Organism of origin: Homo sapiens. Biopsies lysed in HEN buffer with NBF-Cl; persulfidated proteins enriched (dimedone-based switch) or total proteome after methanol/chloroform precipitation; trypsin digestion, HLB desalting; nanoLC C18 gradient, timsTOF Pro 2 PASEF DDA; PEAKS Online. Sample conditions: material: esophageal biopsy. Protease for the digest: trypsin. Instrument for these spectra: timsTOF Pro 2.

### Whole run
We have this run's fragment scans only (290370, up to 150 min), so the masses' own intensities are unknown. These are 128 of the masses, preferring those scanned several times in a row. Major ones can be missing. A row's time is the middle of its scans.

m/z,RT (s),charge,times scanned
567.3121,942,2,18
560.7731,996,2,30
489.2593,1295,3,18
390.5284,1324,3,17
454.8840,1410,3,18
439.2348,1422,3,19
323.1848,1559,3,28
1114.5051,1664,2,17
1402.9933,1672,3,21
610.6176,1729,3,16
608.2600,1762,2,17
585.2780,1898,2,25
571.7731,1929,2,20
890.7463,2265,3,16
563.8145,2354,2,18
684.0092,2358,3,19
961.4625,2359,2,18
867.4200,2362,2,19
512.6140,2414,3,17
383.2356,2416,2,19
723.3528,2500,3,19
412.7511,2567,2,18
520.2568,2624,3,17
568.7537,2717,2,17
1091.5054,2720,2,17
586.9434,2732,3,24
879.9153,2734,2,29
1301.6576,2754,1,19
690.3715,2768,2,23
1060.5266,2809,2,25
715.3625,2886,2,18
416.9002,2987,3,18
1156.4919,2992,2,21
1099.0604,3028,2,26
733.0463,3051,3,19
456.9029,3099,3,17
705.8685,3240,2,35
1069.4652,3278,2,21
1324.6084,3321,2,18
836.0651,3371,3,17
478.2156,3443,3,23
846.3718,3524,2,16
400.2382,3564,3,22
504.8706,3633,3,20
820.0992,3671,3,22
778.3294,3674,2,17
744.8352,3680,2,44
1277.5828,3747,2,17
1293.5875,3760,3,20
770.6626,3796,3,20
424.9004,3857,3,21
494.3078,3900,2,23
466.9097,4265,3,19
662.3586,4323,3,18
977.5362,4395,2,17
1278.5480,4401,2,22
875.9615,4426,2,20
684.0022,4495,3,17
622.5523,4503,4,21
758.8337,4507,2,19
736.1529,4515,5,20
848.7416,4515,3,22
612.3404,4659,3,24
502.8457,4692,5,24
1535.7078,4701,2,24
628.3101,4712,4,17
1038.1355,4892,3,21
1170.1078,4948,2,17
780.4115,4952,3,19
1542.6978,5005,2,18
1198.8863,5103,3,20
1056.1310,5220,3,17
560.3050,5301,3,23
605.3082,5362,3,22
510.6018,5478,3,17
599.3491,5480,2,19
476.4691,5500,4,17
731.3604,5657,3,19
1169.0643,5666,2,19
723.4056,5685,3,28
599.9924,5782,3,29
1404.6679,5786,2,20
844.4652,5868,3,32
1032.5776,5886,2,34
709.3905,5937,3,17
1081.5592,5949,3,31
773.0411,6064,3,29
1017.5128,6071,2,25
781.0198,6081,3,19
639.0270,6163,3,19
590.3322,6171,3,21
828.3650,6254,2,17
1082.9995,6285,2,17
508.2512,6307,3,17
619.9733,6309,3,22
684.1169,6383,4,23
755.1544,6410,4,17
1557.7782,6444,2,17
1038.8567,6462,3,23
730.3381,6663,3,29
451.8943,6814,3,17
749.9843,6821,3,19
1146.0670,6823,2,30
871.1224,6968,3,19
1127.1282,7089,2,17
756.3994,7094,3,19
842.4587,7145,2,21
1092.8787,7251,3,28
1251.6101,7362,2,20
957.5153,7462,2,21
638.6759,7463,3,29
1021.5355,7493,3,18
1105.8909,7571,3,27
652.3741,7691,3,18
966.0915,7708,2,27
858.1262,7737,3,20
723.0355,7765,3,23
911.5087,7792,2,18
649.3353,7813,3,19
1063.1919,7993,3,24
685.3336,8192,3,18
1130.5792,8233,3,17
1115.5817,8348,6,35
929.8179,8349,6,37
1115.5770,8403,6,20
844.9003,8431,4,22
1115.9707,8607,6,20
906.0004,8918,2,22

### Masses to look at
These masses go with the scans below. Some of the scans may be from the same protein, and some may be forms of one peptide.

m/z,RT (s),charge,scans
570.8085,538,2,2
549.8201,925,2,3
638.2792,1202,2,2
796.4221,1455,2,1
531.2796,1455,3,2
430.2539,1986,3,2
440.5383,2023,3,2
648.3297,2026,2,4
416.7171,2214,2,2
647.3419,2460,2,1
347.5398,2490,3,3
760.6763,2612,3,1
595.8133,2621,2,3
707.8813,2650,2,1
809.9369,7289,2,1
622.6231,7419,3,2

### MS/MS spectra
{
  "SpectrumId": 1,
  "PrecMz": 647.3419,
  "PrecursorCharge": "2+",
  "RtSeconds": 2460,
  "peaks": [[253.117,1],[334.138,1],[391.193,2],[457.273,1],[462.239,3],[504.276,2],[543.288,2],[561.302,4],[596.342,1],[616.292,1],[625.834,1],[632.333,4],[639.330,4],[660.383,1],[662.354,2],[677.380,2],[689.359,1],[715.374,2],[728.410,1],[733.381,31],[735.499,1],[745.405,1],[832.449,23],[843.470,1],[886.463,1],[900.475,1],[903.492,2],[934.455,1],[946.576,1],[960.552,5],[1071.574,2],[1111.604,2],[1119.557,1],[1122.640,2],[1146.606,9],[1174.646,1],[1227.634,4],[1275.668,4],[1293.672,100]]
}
Putative peptide: FGEKVTQLTDR
Reliability: 0.99
Next best: -
Assignments: 391.19 y3, 504.28 y4, 632.33 y5, 733.38 y6, 832.45 y7, 960.55 y8, 1146.61 y10, 334.14 b3, 462.24 b4, 561.30 b5, 662.35 b6, 903.49 b8, 1119.56 b10, 715.37 y6-H2O, 1071.57 y9-H2O, 543.29 b5-H2O, 886.46 b8-NH3, 1293.67 p, 457.27 KVTQ internal

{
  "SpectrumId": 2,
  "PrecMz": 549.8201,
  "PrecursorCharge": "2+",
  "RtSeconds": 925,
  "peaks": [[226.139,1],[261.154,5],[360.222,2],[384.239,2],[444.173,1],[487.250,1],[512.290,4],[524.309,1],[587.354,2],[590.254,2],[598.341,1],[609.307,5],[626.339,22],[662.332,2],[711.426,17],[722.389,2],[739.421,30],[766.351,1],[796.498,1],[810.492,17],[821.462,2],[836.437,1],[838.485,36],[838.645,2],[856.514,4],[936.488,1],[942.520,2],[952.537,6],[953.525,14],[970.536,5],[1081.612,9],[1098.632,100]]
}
Putative peptide: RQVQNLVNK
Reliability: 0.99
Next best: -
Assignments: 261.15 y2, 360.22 y3, 587.35 y5, 942.52 y8, 384.24 b3, 512.29 b4, 626.34 b5, 739.42 b6, 838.49 b7, 952.54 b8, 609.31 b5-NH3, 722.39 b6-NH3, 821.46 b7-NH3, 598.34 a5, 711.43 a6, 810.49 a7, 1098.63 p

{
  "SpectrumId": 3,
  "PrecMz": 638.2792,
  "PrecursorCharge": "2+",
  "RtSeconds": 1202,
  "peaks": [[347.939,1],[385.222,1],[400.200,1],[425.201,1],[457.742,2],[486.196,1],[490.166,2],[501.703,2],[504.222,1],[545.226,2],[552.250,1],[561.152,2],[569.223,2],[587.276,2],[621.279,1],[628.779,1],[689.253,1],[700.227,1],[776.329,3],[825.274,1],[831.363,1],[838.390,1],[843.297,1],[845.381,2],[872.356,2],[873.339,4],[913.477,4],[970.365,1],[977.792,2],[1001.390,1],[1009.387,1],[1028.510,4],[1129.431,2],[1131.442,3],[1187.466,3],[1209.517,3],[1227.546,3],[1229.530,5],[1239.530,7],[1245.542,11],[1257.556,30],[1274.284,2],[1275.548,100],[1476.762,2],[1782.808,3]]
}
Putative peptide: SVEDRFDQQK plus an aluminium ion in place of three protons (+23.958 Da), site not determined
Reliability: 0.40
Next best: another sequence or form, 0.60
Assignments: 845.38 y6, 545.23 y8²⁺, 587.28 b5, 873.34 b7, 1001.39 b8, 1129.43 b9, 1275.55 p

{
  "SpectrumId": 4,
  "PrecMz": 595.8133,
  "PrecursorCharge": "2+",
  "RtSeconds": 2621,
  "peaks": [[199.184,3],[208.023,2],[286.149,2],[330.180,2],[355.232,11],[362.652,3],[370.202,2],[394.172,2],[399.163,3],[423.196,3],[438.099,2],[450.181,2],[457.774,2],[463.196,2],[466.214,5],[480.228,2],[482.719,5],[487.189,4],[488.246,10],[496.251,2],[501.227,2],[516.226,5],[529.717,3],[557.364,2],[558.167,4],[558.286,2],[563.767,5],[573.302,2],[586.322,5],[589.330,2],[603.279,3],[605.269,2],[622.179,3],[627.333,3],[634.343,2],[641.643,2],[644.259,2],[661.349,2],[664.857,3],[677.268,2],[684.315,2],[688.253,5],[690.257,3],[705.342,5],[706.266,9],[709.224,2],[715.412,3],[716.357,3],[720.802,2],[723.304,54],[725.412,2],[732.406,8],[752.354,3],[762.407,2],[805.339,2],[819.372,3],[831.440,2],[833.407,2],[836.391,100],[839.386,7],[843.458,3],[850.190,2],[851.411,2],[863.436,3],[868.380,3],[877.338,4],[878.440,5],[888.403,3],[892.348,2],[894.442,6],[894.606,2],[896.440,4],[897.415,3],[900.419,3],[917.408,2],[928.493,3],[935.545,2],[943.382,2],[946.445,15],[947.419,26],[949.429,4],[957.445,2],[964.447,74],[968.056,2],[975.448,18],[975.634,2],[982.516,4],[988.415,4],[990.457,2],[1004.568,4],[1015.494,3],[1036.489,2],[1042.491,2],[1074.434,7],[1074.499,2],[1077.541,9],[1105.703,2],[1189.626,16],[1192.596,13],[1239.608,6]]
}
Putative peptide: LLQLQEQM(diox)R
Reliability: 0.90
Next best: -
Assignments: 723.30 y5, 836.39 y6, 964.45 y7, 1077.54 y8, 355.23 b3, 725.41 b6, 819.37 y6-NH3, 946.45 y7-H2O, 947.42 y7-NH3

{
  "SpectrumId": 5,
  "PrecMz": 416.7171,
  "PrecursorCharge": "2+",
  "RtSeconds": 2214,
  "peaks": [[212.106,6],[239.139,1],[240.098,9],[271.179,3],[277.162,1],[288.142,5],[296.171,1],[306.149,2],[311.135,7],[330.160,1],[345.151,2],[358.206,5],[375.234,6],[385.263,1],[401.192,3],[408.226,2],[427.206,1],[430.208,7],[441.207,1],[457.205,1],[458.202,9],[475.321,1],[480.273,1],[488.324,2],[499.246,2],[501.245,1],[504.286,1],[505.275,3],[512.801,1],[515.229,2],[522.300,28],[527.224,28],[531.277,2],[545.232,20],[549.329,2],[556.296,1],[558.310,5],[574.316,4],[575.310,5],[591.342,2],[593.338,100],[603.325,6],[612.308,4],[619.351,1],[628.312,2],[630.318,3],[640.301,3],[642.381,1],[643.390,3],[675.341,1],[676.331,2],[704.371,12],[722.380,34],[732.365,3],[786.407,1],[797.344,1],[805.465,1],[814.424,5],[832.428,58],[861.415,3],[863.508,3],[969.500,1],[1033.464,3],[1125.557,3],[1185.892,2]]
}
Putative peptide: QE(-h2o)AFSIR
Reliability: 0.50
Next best: another sequence or form, 0.50
Assignments: 375.23 y3, 522.30 y4, 593.34 y5, 704.37 y6, 240.10 b2, 311.14 b3, 458.20 b4, 545.23 b5, 271.18 y2-NH3, 358.21 y3-NH3, 504.29 y4-H2O, 505.28 y4-NH3, 527.22 b5-H2O, 640.30 b6-H2O, 212.11 a2, 430.21 a4, 832.43 p

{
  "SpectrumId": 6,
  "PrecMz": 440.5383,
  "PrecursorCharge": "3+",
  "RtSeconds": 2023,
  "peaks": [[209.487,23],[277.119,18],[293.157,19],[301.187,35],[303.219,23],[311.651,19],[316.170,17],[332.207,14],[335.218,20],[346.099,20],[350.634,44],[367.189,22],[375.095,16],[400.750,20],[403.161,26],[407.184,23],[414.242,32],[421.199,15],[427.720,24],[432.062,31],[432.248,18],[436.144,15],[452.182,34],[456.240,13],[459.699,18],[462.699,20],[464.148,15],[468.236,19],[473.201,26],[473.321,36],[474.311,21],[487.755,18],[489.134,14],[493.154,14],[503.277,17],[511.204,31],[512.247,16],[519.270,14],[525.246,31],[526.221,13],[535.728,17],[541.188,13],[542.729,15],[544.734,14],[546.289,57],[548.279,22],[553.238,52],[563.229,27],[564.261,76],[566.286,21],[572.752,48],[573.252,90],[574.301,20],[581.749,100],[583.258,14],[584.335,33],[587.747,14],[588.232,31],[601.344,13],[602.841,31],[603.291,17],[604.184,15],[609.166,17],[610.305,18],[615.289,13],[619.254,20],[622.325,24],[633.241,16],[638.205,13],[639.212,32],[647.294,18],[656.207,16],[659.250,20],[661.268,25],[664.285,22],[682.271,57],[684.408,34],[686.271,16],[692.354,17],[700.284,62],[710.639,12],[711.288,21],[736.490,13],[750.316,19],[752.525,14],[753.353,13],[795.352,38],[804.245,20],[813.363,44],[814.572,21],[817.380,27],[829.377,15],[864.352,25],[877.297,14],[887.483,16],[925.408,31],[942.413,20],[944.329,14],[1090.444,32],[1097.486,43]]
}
Putative peptide: LTYEIEDEKR plus an aluminium ion in place of three protons (+23.958 Da), site not determined
Reliability: 0.90
Next best: -
Assignments: 303.22 y2, 432.25 y3, 700.28 y5, 813.36 y6, 407.18 y6²⁺, 942.41 y7, 553.24 y8²⁺, 573.25 b9²⁺, 414.24 y3-H2O, 682.27 y5-H2O, 795.35 y6-H2O, 462.70 y7-H2O²⁺, 544.73 y8-NH3²⁺

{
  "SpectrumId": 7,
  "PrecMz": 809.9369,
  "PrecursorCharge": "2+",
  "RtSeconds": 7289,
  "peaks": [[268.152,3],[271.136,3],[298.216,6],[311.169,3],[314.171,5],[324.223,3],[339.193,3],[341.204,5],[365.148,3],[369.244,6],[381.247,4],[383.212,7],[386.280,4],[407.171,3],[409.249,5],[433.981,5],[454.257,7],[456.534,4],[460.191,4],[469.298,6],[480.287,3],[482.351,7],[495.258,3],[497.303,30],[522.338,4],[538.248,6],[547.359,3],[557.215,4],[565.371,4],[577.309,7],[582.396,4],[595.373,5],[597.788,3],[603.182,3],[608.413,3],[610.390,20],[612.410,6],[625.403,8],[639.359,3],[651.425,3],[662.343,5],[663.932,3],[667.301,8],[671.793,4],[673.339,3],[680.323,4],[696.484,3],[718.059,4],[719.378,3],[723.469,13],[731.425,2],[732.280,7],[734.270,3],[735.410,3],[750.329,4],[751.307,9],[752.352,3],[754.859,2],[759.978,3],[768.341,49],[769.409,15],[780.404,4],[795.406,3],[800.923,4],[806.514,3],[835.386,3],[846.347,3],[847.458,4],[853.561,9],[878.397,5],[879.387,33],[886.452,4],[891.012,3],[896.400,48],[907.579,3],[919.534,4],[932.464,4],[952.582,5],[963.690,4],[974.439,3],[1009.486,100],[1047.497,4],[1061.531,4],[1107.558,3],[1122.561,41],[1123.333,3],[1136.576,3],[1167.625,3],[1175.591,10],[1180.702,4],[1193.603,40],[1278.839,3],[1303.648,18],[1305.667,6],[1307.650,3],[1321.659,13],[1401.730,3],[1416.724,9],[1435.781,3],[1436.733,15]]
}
Putative peptide: ALLQAILQTEDM(diox)LK
Reliability: 0.85
Next best: another sequence or form, 0.15
Assignments: 538.25 y4, 667.30 y5, 768.34 y6, 896.40 y7, 1009.49 y8, 1122.56 y9, 1193.60 y10, 1321.66 y11, 298.22 b3, 497.30 b5, 610.39 b6, 723.47 b7, 952.58 b9, 750.33 y6-H2O, 751.31 y6-NH3, 878.40 y7-H2O, 879.39 y7-NH3, 1175.59 y10-H2O, 1303.65 y11-H2O, 1416.72 y12-H2O, 409.25 b4-NH3, 480.29 b5-NH3, 582.40 a6, 800.92 p-H2O²⁺

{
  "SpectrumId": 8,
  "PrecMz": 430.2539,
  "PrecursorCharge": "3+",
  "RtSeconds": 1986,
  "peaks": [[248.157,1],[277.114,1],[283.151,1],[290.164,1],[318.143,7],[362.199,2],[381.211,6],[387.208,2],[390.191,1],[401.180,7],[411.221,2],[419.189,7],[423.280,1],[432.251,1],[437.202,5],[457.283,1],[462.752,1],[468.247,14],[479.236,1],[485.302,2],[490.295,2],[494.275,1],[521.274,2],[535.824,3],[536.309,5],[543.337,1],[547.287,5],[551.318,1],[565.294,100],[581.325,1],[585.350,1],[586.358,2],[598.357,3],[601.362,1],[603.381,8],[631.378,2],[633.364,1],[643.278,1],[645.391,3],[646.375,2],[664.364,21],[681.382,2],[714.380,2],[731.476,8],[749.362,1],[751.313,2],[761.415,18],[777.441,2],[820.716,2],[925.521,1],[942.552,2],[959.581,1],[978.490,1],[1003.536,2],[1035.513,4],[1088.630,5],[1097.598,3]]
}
Putative peptide: SLEDLKLKNTK
Reliability: 0.90
Next best: -
Assignments: 248.16 y2, 362.20 y3, 490.30 y4, 603.38 y5, 731.48 y6, 959.58 y8, 1088.63 y9, 601.36 y10²⁺, 586.36 y5-NH3, 942.55 y8-NH3, 536.31 y9-NH3²⁺
Further peaks fit a co-eluting peptide: VPVPGYTK/2 at m/z 430.75, with 411.22 y3, 565.29 y5, 664.36 y6, 714.38 b7, 761.42 y7

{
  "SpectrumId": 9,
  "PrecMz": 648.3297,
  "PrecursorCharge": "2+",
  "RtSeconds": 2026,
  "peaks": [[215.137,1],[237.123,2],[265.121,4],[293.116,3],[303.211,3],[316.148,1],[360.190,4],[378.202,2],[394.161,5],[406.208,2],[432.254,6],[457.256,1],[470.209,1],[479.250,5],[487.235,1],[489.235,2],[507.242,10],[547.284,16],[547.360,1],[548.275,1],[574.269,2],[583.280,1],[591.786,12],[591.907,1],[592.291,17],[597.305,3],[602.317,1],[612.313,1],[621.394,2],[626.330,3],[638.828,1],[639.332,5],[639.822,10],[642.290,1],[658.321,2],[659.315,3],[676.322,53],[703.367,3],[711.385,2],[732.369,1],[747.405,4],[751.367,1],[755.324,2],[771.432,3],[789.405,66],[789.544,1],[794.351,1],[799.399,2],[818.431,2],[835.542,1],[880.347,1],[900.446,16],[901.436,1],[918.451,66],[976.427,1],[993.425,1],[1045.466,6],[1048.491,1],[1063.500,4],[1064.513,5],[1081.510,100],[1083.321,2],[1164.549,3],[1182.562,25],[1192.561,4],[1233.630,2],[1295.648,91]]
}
Against scan 6, this peptide measures about 23.95 Da lighter. The peaks in common include that scan's y2 and y3. Moved by the same mass: that scan's y5 to 676.32, y6 to 789.41, y7 to 918.45.
Putative peptide: LTYEIEDEKR
Reliability: 0.99
Next best: -
Assignments: 303.21 y2, 432.25 y3, 547.28 y4, 676.32 y5, 789.41 y6, 918.45 y7, 1081.51 y8, 1182.56 y9, 591.79 y9²⁺, 215.14 b2, 378.20 b3, 507.24 b4, 993.43 b8, 658.32 y5-H2O, 900.45 y7-H2O, 901.44 y7-NH3, 1063.50 y8-H2O, 1164.55 y9-H2O, 583.28 y9-NH3²⁺, 360.19 b3-H2O, 489.24 b4-H2O, 602.32 b5-H2O, 479.25 a4, 639.33 p-H2O²⁺, 639.82 p-NH3²⁺, 1295.65 p, 394.16 TYE internal, 592.29 y9²⁺ M+1

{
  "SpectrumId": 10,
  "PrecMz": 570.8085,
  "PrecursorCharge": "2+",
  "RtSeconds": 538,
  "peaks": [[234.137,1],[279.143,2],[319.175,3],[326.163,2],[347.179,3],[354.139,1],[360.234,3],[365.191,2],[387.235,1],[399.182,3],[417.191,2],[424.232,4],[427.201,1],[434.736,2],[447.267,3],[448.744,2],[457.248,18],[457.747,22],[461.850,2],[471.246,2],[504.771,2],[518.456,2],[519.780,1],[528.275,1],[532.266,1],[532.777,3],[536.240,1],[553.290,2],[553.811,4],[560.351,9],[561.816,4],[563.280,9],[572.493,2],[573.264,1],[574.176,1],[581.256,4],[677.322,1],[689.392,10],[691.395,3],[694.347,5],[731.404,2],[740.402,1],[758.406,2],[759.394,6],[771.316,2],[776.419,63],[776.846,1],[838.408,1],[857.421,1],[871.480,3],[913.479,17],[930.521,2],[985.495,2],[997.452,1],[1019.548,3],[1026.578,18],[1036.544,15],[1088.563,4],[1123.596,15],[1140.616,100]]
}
Putative peptide: NLHSEISGKR
Reliability: 0.99
Next best: -
Assignments: 360.23 y3, 447.27 y4, 560.35 y5, 689.39 y6, 776.42 y7, 913.48 y8, 457.25 y8²⁺, 1026.58 y9, 365.19 b3, 694.35 b6, 838.41 b8, 758.41 y7-H2O, 759.39 y7-NH3, 347.18 b3-H2O, 677.32 b6-NH3, 1140.62 p, 354.14 HSE internal

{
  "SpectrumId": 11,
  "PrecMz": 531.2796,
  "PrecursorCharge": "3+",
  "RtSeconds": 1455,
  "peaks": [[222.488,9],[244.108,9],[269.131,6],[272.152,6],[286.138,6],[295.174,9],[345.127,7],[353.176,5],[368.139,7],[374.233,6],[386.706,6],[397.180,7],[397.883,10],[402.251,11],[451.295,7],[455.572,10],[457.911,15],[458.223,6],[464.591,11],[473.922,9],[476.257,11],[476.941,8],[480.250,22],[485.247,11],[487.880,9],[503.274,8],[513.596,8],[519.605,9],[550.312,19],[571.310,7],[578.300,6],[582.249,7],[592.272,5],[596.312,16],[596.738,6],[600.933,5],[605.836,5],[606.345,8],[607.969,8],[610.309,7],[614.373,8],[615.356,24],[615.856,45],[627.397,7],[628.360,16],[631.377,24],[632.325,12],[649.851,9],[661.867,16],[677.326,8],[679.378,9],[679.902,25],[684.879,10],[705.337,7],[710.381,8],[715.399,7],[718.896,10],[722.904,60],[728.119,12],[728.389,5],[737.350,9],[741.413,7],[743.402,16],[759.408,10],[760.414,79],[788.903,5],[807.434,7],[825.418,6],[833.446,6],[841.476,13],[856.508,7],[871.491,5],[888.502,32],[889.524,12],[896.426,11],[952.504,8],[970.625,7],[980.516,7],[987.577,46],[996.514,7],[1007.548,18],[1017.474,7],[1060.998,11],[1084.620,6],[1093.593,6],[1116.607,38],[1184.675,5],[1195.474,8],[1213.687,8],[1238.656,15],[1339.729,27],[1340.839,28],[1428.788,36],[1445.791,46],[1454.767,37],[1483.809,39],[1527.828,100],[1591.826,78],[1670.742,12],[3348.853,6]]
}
Putative peptide: M(ox)SQLEVKEKELNK
Reliability: 0.99
Next best: -
Assignments: 374.23 y3, 503.27 y4, 631.38 y5, 760.41 y6, 888.50 y7, 987.58 y8, 1116.61 y9, 615.36 y10²⁺, 679.38 y11²⁺, 722.90 y12²⁺, 743.40 y6-NH3, 871.49 y7-NH3, 550.31 y9-NH3²⁺, 606.35 y10-H2O²⁺, 1339.73 y11-H2O, 345.13 b3-H2O, 1591.83 p, 458.22 SQLE internal

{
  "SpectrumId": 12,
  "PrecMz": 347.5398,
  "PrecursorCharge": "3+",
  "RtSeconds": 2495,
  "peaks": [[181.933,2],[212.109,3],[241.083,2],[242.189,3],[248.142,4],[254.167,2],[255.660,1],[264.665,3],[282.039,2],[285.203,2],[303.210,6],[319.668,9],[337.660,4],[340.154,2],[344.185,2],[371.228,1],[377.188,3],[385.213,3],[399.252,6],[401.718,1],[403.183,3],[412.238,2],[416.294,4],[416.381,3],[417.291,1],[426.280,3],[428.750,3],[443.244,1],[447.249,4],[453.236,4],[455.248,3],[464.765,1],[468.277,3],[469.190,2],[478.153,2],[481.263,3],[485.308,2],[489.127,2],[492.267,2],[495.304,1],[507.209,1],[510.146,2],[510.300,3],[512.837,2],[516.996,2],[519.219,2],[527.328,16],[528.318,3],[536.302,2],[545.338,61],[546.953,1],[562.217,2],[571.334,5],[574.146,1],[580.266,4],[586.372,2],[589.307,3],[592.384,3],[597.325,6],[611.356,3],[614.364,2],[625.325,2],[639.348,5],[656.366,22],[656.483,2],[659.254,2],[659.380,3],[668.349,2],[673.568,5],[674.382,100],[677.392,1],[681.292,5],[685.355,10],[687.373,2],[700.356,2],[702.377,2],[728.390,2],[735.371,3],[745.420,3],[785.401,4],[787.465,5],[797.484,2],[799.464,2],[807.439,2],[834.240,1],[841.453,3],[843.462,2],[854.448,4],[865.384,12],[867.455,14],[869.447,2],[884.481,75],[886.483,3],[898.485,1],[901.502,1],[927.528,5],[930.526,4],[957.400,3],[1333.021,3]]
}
Putative peptide: LAS(-h2o)LEELKR
Reliability: 0.90
Next best: -
Assignments: 303.21 y2, 416.29 y3, 545.34 y4, 674.38 y5, 787.47 y6, 428.75 y7²⁺, 927.53 y8, 625.33 b6, 285.20 y2-H2O, 527.33 y4-H2O, 528.32 y4-NH3, 264.67 y4-NH3²⁺, 656.37 y5-H2O, 597.33 a6, 371.23 ELK internal

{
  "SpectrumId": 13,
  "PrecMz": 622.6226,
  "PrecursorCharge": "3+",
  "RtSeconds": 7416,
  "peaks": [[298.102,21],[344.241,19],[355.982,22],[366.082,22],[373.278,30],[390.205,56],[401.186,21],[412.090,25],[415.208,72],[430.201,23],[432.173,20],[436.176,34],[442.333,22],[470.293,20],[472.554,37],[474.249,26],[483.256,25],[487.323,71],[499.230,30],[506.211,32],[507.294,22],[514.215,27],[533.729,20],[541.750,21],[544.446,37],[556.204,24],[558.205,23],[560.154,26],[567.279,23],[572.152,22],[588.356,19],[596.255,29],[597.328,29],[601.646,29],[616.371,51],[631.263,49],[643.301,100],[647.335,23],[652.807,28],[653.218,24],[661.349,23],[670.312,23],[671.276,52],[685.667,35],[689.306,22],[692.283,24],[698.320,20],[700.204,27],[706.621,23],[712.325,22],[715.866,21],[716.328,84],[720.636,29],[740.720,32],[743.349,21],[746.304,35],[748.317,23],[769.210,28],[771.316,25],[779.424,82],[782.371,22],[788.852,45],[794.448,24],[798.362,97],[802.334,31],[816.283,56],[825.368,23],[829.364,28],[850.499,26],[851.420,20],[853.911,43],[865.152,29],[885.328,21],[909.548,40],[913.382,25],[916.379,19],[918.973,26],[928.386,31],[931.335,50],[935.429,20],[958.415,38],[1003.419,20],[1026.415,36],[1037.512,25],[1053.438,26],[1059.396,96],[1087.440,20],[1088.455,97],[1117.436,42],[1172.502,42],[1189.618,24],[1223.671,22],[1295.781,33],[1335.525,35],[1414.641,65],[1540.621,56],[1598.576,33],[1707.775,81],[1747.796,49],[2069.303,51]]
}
Putative peptide: SAIYQLEEEYENLLK, carrying an aluminium ion in place of three protons (+23.958 Da) at an undetermined site
Reliability: 0.90
Next best: -
Assignments: 373.28 y3, 487.32 y4, 616.37 y5, 779.42 y6, 1037.51 y8, 716.33 y11²⁺, 1707.78 y13, 829.36 b7, 958.42 b8, 1087.44 b9, 470.29 y4-NH3, 1172.50 y9-H2O, 643.30 y10-H2O²⁺, 1414.64 y11-NH3, 788.85 y12-H2O²⁺, 412.09 E(al)EE internal

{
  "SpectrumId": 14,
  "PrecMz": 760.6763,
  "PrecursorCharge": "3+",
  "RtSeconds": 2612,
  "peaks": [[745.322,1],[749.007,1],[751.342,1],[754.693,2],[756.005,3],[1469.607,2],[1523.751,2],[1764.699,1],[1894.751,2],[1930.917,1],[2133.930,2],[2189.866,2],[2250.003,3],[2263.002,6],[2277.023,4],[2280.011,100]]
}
Putative peptide: no reliable match

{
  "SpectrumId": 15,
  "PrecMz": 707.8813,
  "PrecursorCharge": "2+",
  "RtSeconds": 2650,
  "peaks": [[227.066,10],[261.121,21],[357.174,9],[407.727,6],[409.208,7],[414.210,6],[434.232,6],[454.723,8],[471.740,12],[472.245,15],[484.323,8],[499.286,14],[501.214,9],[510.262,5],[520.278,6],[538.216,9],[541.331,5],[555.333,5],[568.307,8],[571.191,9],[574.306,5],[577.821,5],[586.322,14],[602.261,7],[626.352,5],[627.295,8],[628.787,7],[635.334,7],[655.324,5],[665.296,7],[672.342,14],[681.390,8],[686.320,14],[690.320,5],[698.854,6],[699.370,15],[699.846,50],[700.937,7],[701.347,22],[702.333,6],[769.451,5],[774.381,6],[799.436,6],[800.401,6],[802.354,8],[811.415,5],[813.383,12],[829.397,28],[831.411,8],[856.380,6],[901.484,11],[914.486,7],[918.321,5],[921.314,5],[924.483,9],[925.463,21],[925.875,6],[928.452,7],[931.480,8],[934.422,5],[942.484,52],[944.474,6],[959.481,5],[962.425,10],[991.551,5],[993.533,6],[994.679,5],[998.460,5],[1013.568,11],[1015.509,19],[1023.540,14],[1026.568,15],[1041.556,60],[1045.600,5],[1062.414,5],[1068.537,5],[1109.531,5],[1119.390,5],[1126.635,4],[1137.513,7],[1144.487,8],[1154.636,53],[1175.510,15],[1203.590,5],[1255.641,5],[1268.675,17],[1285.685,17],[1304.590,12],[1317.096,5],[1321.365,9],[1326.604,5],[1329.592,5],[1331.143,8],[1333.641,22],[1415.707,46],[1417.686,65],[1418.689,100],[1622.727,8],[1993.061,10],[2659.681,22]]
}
Putative peptide: LKQESDQLVLNQ
Reliability: 0.99
Next best: -
Assignments: 261.12 y2, 499.29 b4, 586.32 b5, 701.35 b6, 829.40 b7, 942.48 b8, 471.74 b8²⁺, 1041.56 b9, 1154.64 b10, 577.82 b10²⁺, 1268.68 b11, 357.17 y3-NH3, 811.42 y7-H2O, 568.31 b5-H2O, 924.48 b8-H2O, 925.46 b8-NH3, 1023.54 b9-H2O, 914.49 a8, 1126.64 a10, 699.37 p-NH3²⁺

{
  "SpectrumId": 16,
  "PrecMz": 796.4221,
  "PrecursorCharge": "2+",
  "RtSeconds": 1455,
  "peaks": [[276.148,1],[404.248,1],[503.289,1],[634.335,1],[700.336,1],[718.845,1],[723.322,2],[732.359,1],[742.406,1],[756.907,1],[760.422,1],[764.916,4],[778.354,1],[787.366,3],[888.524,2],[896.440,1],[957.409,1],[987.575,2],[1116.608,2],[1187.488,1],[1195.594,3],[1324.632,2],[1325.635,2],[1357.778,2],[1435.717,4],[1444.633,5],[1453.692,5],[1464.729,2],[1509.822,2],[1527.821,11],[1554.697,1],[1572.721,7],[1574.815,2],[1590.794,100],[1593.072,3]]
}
Same neutral mass as scan 11, in a different charge state and at about the same time. Shared peaks include that scan's y6, y8 and y9.
Putative peptide: M(ox)SQLEVKEKELNK
Reliability: 0.90
Next best: -
Assignments: 503.29 y4, 760.42 y6, 888.52 y7, 987.58 y8, 1116.61 y9, 1357.78 y11, 742.41 y6-H2O

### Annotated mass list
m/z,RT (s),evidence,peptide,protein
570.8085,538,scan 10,NLHSEISGKR,DSP
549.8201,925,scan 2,RQVQNLVNK,DSP
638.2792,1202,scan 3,SVEDRFDQQK with an aluminium ion in place of three protons (+23.958 Da) (unlocalised) (only a guess),"DSP, if the peptide is right"
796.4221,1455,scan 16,M(ox)SQLEVKEKELNK,DSP
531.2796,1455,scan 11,M(ox)SQLEVKEKELNK,DSP
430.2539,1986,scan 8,SLEDLKLKNTK,DSP
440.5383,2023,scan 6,"LTYEIEDEKR plus an aluminium ion in place of three protons (+23.958 Da), site not determined",DSP
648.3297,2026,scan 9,LTYEIEDEKR,DSP
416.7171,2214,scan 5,QE(-h2o)AFSIR (only a guess),"DSP, if the peptide is right"
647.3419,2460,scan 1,FGEKVTQLTDR,DSP
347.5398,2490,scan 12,LAS(-h2o)LEELKR,DSP
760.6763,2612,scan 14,unassigned,-
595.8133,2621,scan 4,LLQLQEQM(diox)R,DSP
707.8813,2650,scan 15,LKQESDQLVLNQ,DSP
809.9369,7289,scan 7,ALLQAILQTEDM(diox)LK,DSP
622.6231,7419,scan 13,"SAIYQLEEEYENLLK, carrying an aluminium ion in place of three protons (+23.958 Da) at an undetermined site",DSP

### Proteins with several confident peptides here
- Scans 1, 2, 4, 6, 7, 8, 9, 10, 11, 12, 13, 15 and 16: 11 peptides of Desmoplakin (DSP, P15924). These scans cover residues 142-150, 246-260, 316-340, 433-441, 772-785, 856-866, 932-941, 1023-1033, 1076-1084 and 1114-1123 of its 2871 residues. Scans 3 and 5 may belong here too.